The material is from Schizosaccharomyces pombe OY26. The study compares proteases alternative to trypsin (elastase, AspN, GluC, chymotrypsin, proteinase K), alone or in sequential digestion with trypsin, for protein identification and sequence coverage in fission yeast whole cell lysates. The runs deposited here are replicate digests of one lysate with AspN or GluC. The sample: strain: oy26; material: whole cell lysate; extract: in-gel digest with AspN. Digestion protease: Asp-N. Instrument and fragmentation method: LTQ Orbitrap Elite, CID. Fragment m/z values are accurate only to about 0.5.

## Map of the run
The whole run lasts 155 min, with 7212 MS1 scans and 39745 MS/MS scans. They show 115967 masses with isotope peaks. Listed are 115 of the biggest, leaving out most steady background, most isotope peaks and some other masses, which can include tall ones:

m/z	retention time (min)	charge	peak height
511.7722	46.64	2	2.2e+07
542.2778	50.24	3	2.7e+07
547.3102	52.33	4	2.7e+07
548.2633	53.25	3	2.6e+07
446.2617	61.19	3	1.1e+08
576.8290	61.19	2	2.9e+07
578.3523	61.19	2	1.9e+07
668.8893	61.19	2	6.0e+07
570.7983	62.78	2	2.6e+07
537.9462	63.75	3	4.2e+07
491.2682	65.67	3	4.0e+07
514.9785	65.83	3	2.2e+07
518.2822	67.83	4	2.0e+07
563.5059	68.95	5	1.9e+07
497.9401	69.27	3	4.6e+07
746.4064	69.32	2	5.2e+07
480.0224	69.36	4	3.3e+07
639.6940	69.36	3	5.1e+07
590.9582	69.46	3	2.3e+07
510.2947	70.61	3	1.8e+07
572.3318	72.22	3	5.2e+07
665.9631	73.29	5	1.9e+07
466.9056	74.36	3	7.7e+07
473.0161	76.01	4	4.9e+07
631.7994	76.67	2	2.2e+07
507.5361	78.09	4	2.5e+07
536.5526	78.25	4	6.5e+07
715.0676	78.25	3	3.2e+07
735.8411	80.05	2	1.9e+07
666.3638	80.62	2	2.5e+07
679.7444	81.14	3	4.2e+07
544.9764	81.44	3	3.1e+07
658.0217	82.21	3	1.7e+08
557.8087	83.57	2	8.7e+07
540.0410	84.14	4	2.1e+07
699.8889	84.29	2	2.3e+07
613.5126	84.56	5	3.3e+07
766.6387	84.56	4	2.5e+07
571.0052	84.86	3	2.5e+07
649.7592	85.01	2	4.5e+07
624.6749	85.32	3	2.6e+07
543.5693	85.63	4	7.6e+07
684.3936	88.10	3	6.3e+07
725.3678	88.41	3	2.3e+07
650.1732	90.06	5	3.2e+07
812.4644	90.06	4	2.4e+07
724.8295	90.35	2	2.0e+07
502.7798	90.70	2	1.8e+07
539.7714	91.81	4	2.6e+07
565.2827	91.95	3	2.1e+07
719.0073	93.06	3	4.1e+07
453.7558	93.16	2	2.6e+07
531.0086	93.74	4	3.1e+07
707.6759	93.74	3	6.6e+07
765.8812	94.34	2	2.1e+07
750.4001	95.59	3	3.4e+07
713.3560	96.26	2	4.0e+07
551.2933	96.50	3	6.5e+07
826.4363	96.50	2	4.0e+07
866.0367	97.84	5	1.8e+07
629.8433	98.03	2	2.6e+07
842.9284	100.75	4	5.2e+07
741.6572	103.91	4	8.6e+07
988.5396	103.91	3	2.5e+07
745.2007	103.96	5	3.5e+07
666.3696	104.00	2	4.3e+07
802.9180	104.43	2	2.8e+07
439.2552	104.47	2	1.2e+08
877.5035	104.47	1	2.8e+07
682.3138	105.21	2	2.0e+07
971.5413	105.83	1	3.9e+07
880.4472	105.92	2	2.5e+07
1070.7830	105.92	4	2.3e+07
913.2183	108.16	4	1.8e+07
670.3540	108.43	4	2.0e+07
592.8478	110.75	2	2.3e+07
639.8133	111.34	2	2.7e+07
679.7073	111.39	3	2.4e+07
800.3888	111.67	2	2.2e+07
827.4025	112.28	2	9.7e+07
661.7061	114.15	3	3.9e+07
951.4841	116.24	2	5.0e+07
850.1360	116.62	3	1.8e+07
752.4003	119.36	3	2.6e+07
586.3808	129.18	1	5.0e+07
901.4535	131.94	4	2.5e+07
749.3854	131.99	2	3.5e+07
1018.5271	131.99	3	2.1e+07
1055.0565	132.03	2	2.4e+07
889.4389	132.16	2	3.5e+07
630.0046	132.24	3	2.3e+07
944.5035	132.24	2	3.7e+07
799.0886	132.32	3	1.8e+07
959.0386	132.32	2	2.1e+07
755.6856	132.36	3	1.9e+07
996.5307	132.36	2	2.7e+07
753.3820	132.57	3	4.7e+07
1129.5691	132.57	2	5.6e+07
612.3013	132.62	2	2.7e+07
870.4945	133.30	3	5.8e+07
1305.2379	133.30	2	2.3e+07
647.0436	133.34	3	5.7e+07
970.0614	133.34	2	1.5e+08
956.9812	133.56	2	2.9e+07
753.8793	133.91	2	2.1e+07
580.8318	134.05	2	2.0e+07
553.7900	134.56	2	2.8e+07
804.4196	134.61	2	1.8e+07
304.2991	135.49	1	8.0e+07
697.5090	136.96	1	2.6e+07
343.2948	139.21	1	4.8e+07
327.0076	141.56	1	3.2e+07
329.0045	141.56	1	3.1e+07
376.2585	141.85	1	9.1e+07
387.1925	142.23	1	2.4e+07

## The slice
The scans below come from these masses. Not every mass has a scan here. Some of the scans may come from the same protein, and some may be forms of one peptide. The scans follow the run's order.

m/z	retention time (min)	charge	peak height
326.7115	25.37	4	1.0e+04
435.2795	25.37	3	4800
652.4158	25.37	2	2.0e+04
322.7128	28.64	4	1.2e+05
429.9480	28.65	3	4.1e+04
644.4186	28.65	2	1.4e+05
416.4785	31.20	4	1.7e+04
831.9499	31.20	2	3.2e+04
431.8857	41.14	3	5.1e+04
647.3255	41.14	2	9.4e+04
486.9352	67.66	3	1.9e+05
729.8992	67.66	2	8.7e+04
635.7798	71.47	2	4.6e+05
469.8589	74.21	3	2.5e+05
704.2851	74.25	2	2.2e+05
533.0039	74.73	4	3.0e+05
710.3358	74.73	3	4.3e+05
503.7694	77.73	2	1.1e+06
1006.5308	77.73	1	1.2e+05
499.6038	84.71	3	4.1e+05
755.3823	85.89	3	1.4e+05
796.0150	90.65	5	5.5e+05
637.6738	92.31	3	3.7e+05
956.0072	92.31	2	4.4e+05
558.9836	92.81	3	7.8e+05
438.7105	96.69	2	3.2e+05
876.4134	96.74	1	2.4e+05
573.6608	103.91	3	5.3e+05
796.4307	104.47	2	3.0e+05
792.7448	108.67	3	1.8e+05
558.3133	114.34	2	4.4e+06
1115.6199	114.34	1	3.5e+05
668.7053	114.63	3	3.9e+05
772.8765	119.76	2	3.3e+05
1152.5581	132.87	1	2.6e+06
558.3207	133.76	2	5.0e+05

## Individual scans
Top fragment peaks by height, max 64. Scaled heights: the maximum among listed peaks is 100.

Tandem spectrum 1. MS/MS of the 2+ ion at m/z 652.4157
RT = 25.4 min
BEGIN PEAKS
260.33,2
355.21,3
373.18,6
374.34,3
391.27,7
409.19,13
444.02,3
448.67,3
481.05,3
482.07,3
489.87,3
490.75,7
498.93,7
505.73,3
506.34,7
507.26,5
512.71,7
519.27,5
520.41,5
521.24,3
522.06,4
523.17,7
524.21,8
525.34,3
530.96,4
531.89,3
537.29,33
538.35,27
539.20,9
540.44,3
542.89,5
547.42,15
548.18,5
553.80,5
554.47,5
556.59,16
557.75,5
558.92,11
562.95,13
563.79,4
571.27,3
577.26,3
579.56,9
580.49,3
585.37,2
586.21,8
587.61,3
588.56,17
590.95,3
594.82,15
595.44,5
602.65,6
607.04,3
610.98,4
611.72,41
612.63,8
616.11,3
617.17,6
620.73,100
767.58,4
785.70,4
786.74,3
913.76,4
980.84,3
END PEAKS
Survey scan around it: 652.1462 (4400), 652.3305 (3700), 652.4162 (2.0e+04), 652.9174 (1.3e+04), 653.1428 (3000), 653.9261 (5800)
Peak annotations: 594.82 y9^2, 579.56 b9^2, 391.27 b3, 373.18 b3-H2O, 519.27 b4, 785.70 y6, 913.76 y7, 786.74 y6 M+1, 260.33 y2
Top hit: DM[+15.9949]KKIRKKLK (90%)

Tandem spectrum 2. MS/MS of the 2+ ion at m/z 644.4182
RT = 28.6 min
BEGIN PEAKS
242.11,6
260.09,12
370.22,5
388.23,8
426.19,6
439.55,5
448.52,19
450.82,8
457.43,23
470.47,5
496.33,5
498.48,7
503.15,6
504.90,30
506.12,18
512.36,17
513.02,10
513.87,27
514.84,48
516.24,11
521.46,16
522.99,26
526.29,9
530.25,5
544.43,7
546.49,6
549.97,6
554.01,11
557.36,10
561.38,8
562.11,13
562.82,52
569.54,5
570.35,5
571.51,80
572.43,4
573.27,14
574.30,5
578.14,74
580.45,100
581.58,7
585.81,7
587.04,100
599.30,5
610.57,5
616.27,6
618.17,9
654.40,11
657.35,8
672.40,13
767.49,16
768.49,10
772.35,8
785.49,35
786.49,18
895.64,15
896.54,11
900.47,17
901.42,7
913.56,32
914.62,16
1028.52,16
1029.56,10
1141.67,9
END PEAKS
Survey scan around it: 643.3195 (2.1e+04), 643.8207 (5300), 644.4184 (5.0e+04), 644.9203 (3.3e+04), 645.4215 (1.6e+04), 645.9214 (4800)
Relative to scan 1, the neutral mass is about 16.00 Da lighter. Shared peaks include scan 1's y2, y6 and y7. Moved by the same mass, divided by the ion's charge: scan 1's b4 to 503.15, b9^2 to 571.51, y9^2 to 587.04.
Peak annotations: 587.04 y9^2, 571.51 b9^2, 514.84 b8^2, 785.49 y6, 913.56 y7, 457.43 y7^2, 786.49 y6 M+1, 900.47 b7, 914.62 y7 M+1, 1028.52 b8, 767.49 y6-H2O, 521.46 y8^2, 672.40 y5, 260.09 y2, 654.40 y5-H2O, 516.24 y4, 1029.56 b8 M+1, 1141.67 b9, 772.35 b6, 388.23 y3, 901.42 b7 M+1, 616.27 b5, 242.11 y2-H2O, 503.15 b4, 370.22 y3-H2O, 599.30 b5-NH3
Top hit: DMKKIRKKLK (99%)

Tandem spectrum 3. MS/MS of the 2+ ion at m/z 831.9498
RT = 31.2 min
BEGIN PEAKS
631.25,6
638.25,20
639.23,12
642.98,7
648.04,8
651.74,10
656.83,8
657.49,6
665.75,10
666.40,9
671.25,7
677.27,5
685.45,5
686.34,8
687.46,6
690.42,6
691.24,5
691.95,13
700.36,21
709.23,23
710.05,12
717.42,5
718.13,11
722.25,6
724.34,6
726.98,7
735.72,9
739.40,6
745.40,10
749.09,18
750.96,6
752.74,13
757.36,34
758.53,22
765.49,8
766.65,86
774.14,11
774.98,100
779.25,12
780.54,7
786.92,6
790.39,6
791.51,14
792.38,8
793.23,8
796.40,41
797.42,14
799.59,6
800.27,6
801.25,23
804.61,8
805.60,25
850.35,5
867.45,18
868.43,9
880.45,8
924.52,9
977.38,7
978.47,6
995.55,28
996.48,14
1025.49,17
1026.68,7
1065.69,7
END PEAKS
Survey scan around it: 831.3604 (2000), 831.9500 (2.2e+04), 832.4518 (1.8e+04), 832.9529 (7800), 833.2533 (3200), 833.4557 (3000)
Peak annotations: 766.65 b13^2, 796.40 y7, 995.55 b8, 638.25 b5, 867.45 b7, 1025.49 y9, 797.42 y7 M+1, 996.48 b8 M+1, 924.52 y8, 868.43 b7 M+1, 1026.68 y9 M+1, 722.25 b6-NH3, 739.40 b6, 850.35 b7-NH3
Top hit: DRHTKTKKSTFSNL (99%)

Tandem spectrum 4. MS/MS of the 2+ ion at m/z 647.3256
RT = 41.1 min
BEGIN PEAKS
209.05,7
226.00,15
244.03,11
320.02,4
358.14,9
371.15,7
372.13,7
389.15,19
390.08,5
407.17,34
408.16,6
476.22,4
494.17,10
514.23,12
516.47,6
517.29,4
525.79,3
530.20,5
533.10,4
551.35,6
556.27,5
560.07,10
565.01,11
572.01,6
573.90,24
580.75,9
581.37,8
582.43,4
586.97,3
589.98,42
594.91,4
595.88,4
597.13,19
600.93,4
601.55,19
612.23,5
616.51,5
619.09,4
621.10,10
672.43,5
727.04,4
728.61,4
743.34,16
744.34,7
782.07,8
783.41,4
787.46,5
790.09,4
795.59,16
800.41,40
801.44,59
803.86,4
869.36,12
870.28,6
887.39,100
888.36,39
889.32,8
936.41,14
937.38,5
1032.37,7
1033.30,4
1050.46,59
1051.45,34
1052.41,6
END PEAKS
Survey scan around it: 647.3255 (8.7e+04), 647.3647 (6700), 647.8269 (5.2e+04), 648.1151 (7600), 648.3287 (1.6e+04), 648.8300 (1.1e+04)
Peak annotations: 887.39 y8, 1050.46 y9, 589.98 y10^2, 800.41 y7, 888.36 y8 M+1, 1051.45 y9 M+1, 407.17 b3, 573.90 b10^2, 389.15 b3-H2O, 743.34 y6, 226.00 b2-H2O, 936.41 b8, 869.36 y8-H2O, 514.23 y4, 244.03 b2, 494.17 b4, 358.14 y3, 580.75 y10-H2O^2, 1032.37 y9-H2O, 372.13 y6^2, 744.34 y6 M+1, 408.16 b3 M+1, 937.38 b8 M+1, 533.10 b5-H2O, 476.22 b4-H2O, 783.41 y7-NH3, 1033.30 y9-H2O M+1, 525.79 y9^2
Top hit: DKYSGTQRPLE (99%)

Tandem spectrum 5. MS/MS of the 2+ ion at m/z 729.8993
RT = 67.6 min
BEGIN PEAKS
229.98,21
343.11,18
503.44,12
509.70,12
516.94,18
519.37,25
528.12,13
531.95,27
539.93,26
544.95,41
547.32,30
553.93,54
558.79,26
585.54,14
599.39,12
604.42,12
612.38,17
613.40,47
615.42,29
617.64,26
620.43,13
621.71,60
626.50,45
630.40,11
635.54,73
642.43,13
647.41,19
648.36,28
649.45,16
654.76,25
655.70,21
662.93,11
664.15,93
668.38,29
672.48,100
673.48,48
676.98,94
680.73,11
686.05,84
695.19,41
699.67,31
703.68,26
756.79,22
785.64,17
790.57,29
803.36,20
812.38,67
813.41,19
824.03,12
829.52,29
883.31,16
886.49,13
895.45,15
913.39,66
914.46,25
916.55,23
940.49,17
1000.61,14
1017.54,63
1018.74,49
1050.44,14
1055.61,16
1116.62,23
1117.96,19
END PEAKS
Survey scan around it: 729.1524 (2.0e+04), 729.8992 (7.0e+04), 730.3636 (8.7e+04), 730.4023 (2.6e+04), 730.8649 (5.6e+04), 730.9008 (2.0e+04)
Peak annotations: 672.48 y12^2, 812.38 b7, 1017.54 y9, 1018.74 y9 M+1, 615.42 y11^2, 558.79 y10^2, 519.37 y5, 1116.62 y10, 916.55 y8, 229.98 b2, 803.36 y7, 647.41 y6, 813.41 b7 M+1, 343.11 b3, 940.49 b8, 1055.61 b9
Top hit: DNLVTLRKDNTGL (99%)

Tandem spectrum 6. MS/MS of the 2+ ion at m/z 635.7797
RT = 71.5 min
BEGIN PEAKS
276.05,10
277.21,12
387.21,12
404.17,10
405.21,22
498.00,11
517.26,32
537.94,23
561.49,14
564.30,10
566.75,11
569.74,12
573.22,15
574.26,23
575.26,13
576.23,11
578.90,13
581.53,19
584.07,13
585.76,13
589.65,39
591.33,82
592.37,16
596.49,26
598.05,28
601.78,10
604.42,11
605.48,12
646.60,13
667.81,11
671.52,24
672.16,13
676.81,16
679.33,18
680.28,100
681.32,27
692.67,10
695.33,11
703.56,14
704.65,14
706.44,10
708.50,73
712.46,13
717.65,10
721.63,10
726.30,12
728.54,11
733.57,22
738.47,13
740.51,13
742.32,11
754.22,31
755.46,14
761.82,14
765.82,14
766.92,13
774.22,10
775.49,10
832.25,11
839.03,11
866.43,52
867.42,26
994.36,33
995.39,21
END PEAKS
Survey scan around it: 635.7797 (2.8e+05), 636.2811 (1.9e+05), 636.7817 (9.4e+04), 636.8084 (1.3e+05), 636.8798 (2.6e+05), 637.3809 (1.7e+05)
Peak annotations: 680.28 b5, 591.33 y5, 866.43 b6, 994.36 b7, 517.26 b4, 754.22 y6, 681.32 b5 M+1, 867.42 y7, 574.26 y5-NH3, 405.21 y4, 995.39 b7 M+1, 592.37 y5 M+1, 573.22 y5-H2O, 387.21 y4-H2O or b3-NH3, 277.21 y3, 404.17 b3, 276.05 b2
Top hit: DC[+57.0215]KLYWQSNG (99%)

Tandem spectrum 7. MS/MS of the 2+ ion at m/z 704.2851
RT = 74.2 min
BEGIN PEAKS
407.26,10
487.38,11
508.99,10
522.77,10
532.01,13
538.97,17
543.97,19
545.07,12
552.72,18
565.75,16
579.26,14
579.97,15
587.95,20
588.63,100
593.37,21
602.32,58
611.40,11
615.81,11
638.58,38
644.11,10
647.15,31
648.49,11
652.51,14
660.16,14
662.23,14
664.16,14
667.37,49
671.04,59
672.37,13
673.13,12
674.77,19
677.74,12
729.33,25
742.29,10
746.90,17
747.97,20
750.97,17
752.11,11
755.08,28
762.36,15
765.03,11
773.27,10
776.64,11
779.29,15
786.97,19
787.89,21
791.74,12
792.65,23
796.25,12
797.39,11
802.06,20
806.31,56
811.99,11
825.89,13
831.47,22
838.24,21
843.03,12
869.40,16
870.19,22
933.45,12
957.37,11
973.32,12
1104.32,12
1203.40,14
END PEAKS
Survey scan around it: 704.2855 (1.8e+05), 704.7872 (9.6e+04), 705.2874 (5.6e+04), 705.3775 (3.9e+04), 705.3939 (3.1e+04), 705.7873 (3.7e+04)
Peak annotations: 602.32 b10^2, 647.15 y10^2, 779.29 b7-H2O, 1203.40 b10, 660.16 b6, 532.01 b5 or y8^2, 933.45 y7, 1104.32 b9, 611.40 y4, 957.37 b8
Top hit: DDDEGKHC[+57.0215]FVW (99%)

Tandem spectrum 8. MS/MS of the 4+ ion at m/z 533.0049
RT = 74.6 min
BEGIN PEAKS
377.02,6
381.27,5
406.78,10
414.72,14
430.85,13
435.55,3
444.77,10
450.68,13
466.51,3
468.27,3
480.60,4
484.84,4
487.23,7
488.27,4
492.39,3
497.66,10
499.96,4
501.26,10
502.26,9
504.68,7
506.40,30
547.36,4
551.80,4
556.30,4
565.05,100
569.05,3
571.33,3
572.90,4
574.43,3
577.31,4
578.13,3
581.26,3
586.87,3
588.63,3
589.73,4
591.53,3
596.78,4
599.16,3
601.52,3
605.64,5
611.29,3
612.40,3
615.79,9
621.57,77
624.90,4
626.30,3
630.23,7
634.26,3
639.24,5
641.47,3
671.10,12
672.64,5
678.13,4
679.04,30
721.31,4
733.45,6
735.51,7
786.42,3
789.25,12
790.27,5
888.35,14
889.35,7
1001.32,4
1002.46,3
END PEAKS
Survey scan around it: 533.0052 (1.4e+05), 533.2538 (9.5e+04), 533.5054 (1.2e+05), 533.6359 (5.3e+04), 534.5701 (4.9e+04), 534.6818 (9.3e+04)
Peak annotations: 565.05 y10^2, 621.57 y11^2, 506.40 y9-H2O^2, 414.72 y11^3, 888.35 b7, 450.68 y8^2, 789.25 b6, 671.10 y12^2 or y6, 501.26 b8^2, 444.77 b7^2, 615.79 b16^3 or b10^2, 889.35 b7 M+1, 790.27 b6 M+1, 1001.32 b8, 626.30 b5, 1002.46 b8 M+1
Top hit: DEHPFYVLVETQGSNKEH (90%)

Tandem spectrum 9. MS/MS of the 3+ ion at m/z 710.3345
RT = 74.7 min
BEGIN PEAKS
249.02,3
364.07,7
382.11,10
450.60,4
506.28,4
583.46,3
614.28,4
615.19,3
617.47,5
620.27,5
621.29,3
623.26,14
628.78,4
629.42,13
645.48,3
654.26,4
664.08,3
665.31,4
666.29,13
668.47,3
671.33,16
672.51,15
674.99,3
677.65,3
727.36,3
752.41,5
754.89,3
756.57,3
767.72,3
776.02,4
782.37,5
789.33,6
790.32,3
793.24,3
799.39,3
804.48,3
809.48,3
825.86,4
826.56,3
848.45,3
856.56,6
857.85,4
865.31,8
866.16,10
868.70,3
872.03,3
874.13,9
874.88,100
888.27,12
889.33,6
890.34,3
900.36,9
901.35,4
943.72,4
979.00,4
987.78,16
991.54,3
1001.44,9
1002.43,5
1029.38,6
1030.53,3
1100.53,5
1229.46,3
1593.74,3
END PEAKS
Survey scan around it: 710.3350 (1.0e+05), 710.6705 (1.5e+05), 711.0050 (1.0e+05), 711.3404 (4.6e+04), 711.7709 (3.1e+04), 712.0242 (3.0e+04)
The same neutral mass as scan 8, in a different charge state and at about the same time. Shared peaks include scan 8's b6, b7 and b8.
Peak annotations: 874.88 y15^2, 987.78 b17^2, 671.33 y6, 623.26 y16-H2O^3 or y16-NH3^3, 666.29 b11^2 or y17-H2O^3, 629.42 y16^3, 888.27 b7, 382.11 b3, 866.16 y15-NH3^2, 1001.44 b8, 900.36 y8, 364.07 b3-H2O, 1029.38 y9, 789.33 b6, 889.33 b7 M+1, 782.37 y7-NH3, 1100.53 b9, 1002.43 b8 M+1, 752.41 y13^2, 901.35 y8 M+1, 825.86 y14^2, 614.28 y5, 654.26 y6-NH3, 1229.46 b10, 790.32 b6 M+1, 799.39 y7, 1030.53 y9 M+1
Top hit: DEHPFYVLVETQGSNKEH (99%)

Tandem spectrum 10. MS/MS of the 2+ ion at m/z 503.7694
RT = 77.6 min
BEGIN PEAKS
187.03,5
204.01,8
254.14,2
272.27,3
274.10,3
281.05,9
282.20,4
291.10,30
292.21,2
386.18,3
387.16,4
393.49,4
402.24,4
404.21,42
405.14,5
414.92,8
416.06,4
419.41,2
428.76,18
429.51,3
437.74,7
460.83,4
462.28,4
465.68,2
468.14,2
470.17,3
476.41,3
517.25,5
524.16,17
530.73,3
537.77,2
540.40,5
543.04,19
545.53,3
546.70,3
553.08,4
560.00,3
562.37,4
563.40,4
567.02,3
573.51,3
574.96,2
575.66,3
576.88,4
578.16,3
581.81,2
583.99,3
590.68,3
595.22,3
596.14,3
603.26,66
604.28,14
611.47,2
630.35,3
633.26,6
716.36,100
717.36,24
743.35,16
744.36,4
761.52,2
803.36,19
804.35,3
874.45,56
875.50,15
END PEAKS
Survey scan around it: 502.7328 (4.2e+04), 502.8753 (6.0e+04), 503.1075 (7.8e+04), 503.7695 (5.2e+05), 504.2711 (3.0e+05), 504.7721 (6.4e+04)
Peak annotations: 716.36 b6, 603.26 b5, 874.45 b8, 404.21 y4, 291.10 y3, 803.36 b7, 428.76 b8-H2O^2, 875.50 b8 M+1, 604.28 b5 M+1, 204.01 y2, 187.03 y2-NH3, 405.14 y4 M+1, 517.25 y5, 387.16 y4-NH3, 274.10 y3-NH3, 804.35 b7 M+1, 386.18 y4-H2O, 254.14 b2-H2O
Top hit: DRFAIISAN (99%)

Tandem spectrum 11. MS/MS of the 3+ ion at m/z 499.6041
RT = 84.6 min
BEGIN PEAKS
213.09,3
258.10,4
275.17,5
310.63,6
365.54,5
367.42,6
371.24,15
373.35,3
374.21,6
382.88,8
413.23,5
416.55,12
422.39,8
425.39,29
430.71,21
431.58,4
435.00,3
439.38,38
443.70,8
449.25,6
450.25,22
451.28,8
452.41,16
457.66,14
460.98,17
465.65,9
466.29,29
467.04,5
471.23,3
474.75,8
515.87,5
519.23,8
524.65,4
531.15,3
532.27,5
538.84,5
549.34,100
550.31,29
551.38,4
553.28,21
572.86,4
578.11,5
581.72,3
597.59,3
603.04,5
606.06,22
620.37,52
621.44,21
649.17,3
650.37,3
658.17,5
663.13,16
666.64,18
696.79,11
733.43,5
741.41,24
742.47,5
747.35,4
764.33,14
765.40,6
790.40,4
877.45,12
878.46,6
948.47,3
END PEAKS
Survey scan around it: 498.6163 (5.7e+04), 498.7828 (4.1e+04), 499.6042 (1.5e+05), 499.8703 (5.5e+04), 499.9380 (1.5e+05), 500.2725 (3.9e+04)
Peak annotations: 549.34 y4, 620.37 y5, 439.38 b8^2, 550.31 y4 M+1, 450.25 y3, 606.06 y10^2, 430.71 b8-NH3^2 or b8-H2O^2, 621.44 y5 M+1, 666.64 b12^2, 663.13 y11^2, 764.33 b7, 877.45 b8, 465.65 b9-H2O^2, 474.75 b9^2, 519.23 b5-H2O, 382.88 b7^2, 451.28 y3 M+1, 367.42 y6^2, 310.63 y5^2, 878.46 b8 M+1, 765.40 b7 M+1, 275.17 y4^2, 733.43 y6, 532.27 y4-NH3, 747.35 b7-NH3, 948.47 b9, 650.37 b6
Top hit: DGNLHLNIAVRQF (99%)

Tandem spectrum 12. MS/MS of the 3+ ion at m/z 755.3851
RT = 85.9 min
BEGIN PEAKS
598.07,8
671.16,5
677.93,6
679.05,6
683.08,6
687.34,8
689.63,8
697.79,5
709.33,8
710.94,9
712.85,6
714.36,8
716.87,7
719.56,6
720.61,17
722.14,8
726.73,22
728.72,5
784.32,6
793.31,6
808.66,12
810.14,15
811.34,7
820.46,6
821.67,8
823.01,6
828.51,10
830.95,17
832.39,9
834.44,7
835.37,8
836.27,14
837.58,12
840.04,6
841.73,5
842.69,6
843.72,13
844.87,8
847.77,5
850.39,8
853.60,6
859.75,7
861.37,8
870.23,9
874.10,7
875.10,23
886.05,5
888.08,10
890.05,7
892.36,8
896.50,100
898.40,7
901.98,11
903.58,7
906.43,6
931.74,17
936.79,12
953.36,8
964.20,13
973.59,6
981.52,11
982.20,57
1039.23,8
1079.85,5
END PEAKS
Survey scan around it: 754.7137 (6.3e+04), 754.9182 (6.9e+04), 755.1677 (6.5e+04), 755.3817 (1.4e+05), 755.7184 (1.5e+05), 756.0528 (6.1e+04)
Peak annotations: 896.50 y15^2, 982.20 b16^2, 720.61 b18^3, 901.98 b15^2, 714.36 b6
Top hit: DKKTIKIDGVQNFEWC[+57.0215]PVS (90%)

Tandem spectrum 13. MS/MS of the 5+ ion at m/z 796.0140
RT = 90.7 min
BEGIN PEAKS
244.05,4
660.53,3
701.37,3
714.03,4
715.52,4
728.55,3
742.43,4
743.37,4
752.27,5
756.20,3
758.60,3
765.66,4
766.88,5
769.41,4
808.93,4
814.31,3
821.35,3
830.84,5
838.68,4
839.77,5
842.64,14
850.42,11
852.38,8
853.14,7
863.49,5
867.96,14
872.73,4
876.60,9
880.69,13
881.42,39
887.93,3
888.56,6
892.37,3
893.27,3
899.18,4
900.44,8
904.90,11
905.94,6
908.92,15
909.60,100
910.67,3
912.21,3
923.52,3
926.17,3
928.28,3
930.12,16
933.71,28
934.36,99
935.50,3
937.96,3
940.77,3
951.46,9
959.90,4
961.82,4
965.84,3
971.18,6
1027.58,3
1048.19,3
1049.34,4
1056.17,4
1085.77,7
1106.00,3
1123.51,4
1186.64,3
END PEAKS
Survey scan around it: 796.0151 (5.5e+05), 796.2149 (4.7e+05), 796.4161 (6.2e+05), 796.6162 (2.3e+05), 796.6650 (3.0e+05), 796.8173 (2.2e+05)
Peak annotations: 909.60 y15^2, 933.71 y7, 850.42 y21^3, 244.05 b2, 769.41 y6-NH3
Top hit: DQVLNSTNVKTNLSFYGFEQKKNTPSTFRHIITF as its M+1 isotope (85%); or something unlisted (15%)

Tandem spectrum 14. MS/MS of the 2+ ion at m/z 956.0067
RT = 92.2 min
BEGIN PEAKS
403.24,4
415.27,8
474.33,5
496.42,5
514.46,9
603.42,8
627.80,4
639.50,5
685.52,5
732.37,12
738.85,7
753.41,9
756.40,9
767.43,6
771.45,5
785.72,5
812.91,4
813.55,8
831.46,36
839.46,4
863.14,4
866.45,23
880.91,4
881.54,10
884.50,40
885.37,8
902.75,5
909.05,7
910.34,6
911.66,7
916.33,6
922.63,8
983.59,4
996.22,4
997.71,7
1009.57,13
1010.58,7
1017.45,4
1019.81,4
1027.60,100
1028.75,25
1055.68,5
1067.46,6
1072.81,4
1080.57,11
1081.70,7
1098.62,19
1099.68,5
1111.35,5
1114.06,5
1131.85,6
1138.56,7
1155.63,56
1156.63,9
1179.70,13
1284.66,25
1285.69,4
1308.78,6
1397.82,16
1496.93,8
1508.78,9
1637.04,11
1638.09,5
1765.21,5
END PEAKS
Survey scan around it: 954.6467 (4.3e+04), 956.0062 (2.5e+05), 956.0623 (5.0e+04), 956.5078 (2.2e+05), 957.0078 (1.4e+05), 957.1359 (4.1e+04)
Peak annotations: 1027.60 y9, 1155.63 y11, 884.50 b9, 831.46 y7, 1028.75 y9 M+1, 1284.66 y12, 866.45 b9-H2O, 1098.62 y10, 1397.82 y13, 1009.57 y9-H2O, 1179.70 b12, 732.37 y6, 1080.57 b11 or y10-H2O, 1637.04 b16, 1508.78 b15, 756.40 b7, 514.46 b5 or y9^2, 1156.63 y11 M+1, 813.55 b8, 603.42 y5, 415.27 b4, 1496.93 y14, 885.37 b9 M+1, 1138.56 y11-NH3, 1308.78 b13, 496.42 b5-H2O, 1099.68 y10 M+1, 1638.09 b16 M+1, 474.33 y4, 403.24 y3, 1285.69 y12 M+1
Top hit: DTVVVIEGAPVVEEAKQQ (99%)

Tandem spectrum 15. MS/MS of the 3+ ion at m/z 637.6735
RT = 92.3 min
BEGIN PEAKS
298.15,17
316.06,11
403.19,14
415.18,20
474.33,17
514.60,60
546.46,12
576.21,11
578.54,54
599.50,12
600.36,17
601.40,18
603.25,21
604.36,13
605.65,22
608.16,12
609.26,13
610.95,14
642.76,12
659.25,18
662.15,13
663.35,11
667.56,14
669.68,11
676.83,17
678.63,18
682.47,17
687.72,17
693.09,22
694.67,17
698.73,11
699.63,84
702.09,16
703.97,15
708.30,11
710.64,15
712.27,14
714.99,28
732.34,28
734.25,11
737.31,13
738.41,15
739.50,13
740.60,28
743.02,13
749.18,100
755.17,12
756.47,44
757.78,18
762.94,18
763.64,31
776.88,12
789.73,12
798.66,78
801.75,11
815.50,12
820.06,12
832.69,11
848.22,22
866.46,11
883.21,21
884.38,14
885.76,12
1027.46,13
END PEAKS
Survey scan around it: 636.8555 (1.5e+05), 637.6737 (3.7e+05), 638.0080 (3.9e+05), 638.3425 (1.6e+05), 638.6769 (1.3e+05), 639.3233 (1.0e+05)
The same neutral mass as scan 14, in a different charge state and at about the same time. The peaks in common include that scan's b4, b7, y3, y4, y5, y6 and y9.
Peak annotations: 749.18 y14^2, 699.63 y13^2, 798.66 y15^2, 514.60 y9^2, 578.54 y11^2, 756.47 b7, 732.34 y6, 848.22 y16^2, 603.25 y5, 883.21 b17^2, 415.18 b4, 298.15 b3-H2O, 474.33 y4, 738.41 b7-H2O, 403.19 y3, 1027.46 y9, 755.17 b15^2, 642.76 y12^2, 316.06 b3
Top hit: DTVVVIEGAPVVEEAKQQ (99%)

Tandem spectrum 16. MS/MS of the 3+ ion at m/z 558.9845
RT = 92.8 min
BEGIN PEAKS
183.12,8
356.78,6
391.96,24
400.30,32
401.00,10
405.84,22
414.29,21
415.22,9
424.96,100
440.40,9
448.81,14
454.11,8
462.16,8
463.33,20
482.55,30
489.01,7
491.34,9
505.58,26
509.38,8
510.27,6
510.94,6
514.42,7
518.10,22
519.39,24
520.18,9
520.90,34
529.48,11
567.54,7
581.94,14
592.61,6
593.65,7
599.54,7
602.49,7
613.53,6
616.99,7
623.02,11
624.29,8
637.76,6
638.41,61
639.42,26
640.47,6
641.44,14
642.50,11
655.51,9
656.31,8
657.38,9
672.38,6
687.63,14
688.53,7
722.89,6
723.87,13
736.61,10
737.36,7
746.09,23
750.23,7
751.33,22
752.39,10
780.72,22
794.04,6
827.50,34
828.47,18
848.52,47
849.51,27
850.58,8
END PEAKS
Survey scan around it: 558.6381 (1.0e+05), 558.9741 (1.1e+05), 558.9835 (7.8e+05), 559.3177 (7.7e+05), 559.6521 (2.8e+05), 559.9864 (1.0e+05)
Peak annotations: 424.96 y7^2, 638.41 y5, 848.52 y7, 520.90 y13^3, 827.50 b7, 849.51 y7 M+1, 639.42 y5 M+1, 519.39 b9^2, 518.10 y8^2, 780.72 y13^2, 751.33 y6, 414.29 b7^2, 828.47 b7 M+1, 641.44 b6, 752.39 y6 M+1, 657.38 b11^2, 491.34 y4
Top hit: DGKKVIWPIFKWSA (99%)

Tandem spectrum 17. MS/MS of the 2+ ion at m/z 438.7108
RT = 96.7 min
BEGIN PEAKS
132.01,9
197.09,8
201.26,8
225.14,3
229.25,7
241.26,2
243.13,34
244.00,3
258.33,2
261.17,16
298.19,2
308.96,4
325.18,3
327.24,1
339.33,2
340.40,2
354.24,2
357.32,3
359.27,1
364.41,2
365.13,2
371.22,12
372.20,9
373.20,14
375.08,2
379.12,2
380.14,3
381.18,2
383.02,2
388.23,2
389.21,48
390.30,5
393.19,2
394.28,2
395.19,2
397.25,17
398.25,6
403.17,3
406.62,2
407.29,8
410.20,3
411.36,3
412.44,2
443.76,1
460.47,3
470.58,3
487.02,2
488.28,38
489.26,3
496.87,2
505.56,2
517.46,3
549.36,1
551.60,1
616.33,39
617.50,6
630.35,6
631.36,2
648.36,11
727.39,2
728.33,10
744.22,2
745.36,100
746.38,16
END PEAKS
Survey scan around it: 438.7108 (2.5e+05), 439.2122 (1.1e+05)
Peak annotations: 745.36 b6, 389.21 y3 or b3, 616.33 b5, 488.28 y4, 243.13 y2-H2O, 746.38 b6 M+1, 261.17 y2, 371.22 b3-H2O or y3-H2O, 648.36 y5, 728.33 b6-NH3, 132.01 y1, 201.26 a2, 229.25 b2, 617.50 b5 M+1, 630.35 y5-H2O, 489.26 y4 M+1, 727.39 b6-H2O
Top hit: DLC[+57.0215]VQEL (99%)

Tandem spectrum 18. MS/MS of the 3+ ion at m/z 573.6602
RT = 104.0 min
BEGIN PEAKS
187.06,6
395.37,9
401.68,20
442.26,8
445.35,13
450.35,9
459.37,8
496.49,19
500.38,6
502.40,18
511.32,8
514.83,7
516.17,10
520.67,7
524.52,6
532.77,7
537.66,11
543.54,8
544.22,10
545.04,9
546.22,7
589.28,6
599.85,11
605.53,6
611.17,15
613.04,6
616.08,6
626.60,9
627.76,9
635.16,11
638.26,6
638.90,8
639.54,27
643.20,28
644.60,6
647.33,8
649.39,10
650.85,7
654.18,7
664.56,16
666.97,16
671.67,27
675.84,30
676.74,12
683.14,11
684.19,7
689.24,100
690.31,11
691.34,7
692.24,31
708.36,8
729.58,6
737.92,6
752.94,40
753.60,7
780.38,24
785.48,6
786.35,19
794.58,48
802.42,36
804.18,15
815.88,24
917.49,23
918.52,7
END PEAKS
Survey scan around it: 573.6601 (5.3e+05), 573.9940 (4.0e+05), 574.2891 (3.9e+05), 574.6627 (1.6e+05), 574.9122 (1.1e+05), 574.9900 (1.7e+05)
Peak annotations: 689.24 y7, 794.58 b15^2, 752.94 y14^2, 802.42 y8 or y15^2, 639.54 y12^2, 917.49 b8, 401.68 y8^2, 786.35 b7-H2O, 804.18 b7, 690.31 y7 M+1, 516.17 b9^2, 544.22 b10^2, 450.35 b8-H2O^2, 442.26 b4, 459.37 b8^2, 918.52 b8 M+1, 737.92 b14^2, 589.28 b5, 187.06 a2
Top hit: DVQVFKSIIGKDGSLI (99%)

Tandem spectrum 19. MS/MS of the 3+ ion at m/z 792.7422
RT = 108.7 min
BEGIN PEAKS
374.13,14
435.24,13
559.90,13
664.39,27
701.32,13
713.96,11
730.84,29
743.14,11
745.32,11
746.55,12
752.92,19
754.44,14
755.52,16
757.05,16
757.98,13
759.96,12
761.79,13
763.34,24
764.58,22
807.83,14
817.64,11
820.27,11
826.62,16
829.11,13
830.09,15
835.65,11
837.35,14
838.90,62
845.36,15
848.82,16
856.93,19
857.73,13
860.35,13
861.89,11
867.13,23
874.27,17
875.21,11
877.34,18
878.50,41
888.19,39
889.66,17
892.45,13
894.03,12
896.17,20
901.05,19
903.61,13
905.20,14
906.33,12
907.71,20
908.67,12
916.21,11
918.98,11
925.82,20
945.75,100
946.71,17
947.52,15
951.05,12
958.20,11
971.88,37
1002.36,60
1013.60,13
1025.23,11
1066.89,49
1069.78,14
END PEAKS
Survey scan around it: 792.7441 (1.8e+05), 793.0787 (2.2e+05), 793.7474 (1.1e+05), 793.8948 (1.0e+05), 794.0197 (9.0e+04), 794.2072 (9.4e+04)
Peak annotations: 945.75 y17^2, 838.90 y15^2, 1002.36 y18^2, 1066.89 y19^2, 888.19 y16^2, 971.88 b17^2, 664.39 y6, 763.34 y7, 907.71 b16^2, 856.93 b15^2, 877.34 y8, 1069.78 b19^2, 374.13 b3, 701.32 b6, 559.90 y10^2, 435.24 y4
Top hit: DEEIDVSELEVKLNVTKPVGY (99%)

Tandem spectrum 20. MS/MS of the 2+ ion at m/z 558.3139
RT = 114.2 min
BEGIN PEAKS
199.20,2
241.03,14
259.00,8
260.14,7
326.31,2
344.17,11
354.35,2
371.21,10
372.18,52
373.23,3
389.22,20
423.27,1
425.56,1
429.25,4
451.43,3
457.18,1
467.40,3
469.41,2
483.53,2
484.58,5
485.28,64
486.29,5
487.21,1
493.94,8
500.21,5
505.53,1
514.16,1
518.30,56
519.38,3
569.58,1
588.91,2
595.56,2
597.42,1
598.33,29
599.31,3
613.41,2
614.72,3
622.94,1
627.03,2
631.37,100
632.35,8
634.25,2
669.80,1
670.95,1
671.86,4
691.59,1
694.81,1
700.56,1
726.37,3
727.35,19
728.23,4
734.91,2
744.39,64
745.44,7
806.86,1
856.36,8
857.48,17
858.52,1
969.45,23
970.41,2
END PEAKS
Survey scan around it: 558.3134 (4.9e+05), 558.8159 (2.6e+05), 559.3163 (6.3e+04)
Peak annotations: 631.37 y5, 744.39 y6, 485.28 b4, 518.30 y4, 372.18 b3, 598.33 b5, 969.45 b8, 389.22 y3, 727.35 b6, 857.48 y7, 241.03 b2-H2O, 344.17 a3, 371.21 y3-H2O, 856.36 b7, 493.94 y8^2, 259.00 b2, 632.35 y5 M+1, 745.44 y6 M+1, 500.21 y4-H2O, 486.29 b4 M+1, 728.23 b6 M+1, 429.25 y7^2, 599.31 b5 M+1, 519.38 y4 M+1, 726.37 y6-H2O, 373.23 b3 M+1, 970.41 b8 M+1, 613.41 y5-H2O, 858.52 y7 M+1
Top hit: [+42.0106]-SEILIEEIK (99%)

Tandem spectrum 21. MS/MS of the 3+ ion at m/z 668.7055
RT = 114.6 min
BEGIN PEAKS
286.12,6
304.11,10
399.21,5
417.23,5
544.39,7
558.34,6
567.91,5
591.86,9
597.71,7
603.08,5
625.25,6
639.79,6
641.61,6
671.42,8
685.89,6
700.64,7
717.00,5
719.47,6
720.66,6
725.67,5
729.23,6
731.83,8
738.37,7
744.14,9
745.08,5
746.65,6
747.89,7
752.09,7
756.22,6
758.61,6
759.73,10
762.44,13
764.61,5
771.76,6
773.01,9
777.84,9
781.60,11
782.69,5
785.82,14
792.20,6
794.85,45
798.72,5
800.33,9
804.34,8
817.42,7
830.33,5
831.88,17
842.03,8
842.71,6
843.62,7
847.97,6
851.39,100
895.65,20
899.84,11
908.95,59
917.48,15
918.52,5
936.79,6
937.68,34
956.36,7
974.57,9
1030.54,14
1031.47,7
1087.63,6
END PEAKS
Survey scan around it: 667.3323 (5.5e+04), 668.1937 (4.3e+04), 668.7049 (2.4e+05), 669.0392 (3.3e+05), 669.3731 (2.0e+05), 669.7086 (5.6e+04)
Relative to scan 18, the neutral mass is about 285.14 Da heavier. Recurring here: that scan's b7 and b15^2. Shifted by that mass, divided by the ion's charge: that scan's y7 to 974.57 (y10 here), y14^2 to 895.65 (y17^2 here).
Peak annotations: 851.39 b16^2, 908.95 b17^2, 794.85 b15^2, 895.65 y17^2, 831.88 y16^2, 917.48 y9 or b8, 1030.54 b9, 304.11 y3, 773.01 y15-H2O^2, 974.57 y10, 804.34 b7, 1031.47 b9 M+1, 286.12 y3-H2O, 417.23 y4, 399.21 y4-H2O
Top hit: DVQVFKSIIGKDGSLIDGL (99%)

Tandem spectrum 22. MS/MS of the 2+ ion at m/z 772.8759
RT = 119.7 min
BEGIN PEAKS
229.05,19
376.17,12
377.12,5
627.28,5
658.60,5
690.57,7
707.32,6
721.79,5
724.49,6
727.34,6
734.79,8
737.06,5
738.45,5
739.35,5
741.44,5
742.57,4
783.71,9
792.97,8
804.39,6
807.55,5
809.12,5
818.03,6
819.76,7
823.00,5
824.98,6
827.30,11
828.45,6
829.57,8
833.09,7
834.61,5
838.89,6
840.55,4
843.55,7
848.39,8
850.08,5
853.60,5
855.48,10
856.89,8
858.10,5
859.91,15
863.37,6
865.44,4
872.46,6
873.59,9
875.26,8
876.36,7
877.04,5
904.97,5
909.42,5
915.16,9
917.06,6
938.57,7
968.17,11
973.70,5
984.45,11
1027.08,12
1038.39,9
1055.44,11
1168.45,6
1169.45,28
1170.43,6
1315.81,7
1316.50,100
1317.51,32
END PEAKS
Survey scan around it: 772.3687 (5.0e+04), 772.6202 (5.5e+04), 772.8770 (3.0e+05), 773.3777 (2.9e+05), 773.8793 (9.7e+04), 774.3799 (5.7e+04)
Peak annotations: 1316.50 b11, 1317.51 b11 M+1, 1169.45 b10, 229.05 y2, 376.17 y3, 1055.44 y9, 984.45 y8, 855.48 y7, 1038.39 b9, 875.26 b8, 1170.43 b10 M+1, 1168.45 y10, 727.34 y6
Top hit: DNFLAEKGYMFPL (99%)

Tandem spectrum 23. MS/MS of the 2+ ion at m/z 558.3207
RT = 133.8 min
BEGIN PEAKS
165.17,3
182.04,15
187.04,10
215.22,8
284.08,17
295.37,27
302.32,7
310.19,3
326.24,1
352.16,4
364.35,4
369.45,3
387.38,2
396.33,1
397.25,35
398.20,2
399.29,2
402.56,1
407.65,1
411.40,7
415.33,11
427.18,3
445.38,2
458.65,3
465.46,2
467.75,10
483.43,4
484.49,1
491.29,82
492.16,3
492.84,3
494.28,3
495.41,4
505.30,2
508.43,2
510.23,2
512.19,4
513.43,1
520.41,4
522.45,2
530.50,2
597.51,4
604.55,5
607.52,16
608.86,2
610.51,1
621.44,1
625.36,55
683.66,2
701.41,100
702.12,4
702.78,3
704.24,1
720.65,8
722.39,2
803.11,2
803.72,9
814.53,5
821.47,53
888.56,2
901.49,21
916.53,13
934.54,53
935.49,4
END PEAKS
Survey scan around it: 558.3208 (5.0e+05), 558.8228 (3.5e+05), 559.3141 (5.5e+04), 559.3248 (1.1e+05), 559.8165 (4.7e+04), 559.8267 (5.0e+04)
Peak annotations: 701.41 y6, 491.29 y4, 625.36 b6, 821.47 b8, 934.54 b9, 397.25 b4-H2O, 295.37 y2, 901.49 y8, 284.08 b3-H2O, 182.04 y1, 916.53 b9-H2O, 415.33 b4, 187.04 a2, 215.22 b2, 814.53 y7, 512.19 b5, 935.49 b9 M+1, 494.28 b5-H2O, 492.16 y4 M+1, 398.20 b4-H2O M+1, 722.39 b7
Top hit: DVSLPLPVLY (99%)

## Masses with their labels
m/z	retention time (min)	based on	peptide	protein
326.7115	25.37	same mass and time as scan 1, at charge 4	DM[+15.9949]KKIRKKLK	SPAC25G10.08
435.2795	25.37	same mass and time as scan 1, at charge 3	DM[+15.9949]KKIRKKLK	SPAC25G10.08
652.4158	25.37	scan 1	DM[+15.9949]KKIRKKLK	SPAC25G10.08
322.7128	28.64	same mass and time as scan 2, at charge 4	DMKKIRKKLK	SPAC25G10.08
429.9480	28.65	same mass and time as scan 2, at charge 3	DMKKIRKKLK	SPAC25G10.08
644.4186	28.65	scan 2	DMKKIRKKLK	SPAC25G10.08
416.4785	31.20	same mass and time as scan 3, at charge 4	DRHTKTKKSTFSNL	SPAC25G10.08
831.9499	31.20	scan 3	DRHTKTKKSTFSNL	SPAC25G10.08
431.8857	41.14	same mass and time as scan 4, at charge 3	DKYSGTQRPLE	SPBC713.03
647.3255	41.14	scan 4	DKYSGTQRPLE	SPBC713.03
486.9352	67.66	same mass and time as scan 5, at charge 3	DNLVTLRKDNTGL	SPBC713.03
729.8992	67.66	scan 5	DNLVTLRKDNTGL	SPBC713.03
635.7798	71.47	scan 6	DC[+57.0215]KLYWQSNG	SPAC25G10.08
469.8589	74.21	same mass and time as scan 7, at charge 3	DDDEGKHC[+57.0215]FVW	SPAC25G10.08
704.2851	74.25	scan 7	DDDEGKHC[+57.0215]FVW	SPAC25G10.08
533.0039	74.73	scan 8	DEHPFYVLVETQGSNKEH	SPBC713.03
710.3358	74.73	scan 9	DEHPFYVLVETQGSNKEH	SPBC713.03
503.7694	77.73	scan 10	DRFAIISAN	SPAC25G10.08
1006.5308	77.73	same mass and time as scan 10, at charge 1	DRFAIISAN	SPAC25G10.08
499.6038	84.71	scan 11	DGNLHLNIAVRQF	SPBC713.03
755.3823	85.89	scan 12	DKKTIKIDGVQNFEWC[+57.0215]PVS	SPAC25G10.08
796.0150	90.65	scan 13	DQVLNSTNVKTNLSFYGFEQKKNTPSTFRHIITF as its M+1 isotope	SPAC25G10.08
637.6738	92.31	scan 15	DTVVVIEGAPVVEEAKQQ	SPAC25G10.08
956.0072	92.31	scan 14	DTVVVIEGAPVVEEAKQQ	SPAC25G10.08
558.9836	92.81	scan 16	DGKKVIWPIFKWSA	SPAC25G10.08
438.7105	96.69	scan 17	DLC[+57.0215]VQEL	SPAC25G10.08
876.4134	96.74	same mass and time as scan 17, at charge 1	DLC[+57.0215]VQEL	SPAC25G10.08
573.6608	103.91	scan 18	DVQVFKSIIGKDGSLI	SPBC713.03
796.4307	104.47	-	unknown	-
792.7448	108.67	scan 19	DEEIDVSELEVKLNVTKPVGY	SPAC25G10.08
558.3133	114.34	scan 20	[+42.0106]-SEILIEEIK	SPAC25G10.08
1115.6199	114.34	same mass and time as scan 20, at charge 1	[+42.0106]-SEILIEEIK	SPAC25G10.08
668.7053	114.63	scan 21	DVQVFKSIIGKDGSLIDGL	SPBC713.03
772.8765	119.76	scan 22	DNFLAEKGYMFPL	SPBC713.03
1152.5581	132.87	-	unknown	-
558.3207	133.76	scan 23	DVSLPLPVLY	SPBC713.03

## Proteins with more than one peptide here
- Scans 1, 2, 3, 6, 7, 10, 12, 13, 14, 15, 16, 17, 19 and 20: 12 peptides of Eukaryotic translation initiation factor 3 subunit B (SPAC25G10.08, Q10425). These scans cover residues 2-10, 17-55, 105-111, 272-282, 304-317, 343-361, 408-417, 425-438, 469-511 and 634-643 of its 725 residues.
- Scans 4, 5, 8, 9, 11, 18, 21, 22 and 23: 8 peptides of Putative D-lactate dehydrogenase C713.03, mitochondrial (SPBC713.03, Q9C1X2). These scans cover residues 55-73, 175-187, 234-246, 319-347, 402-411 and 446-458 of its 526 residues.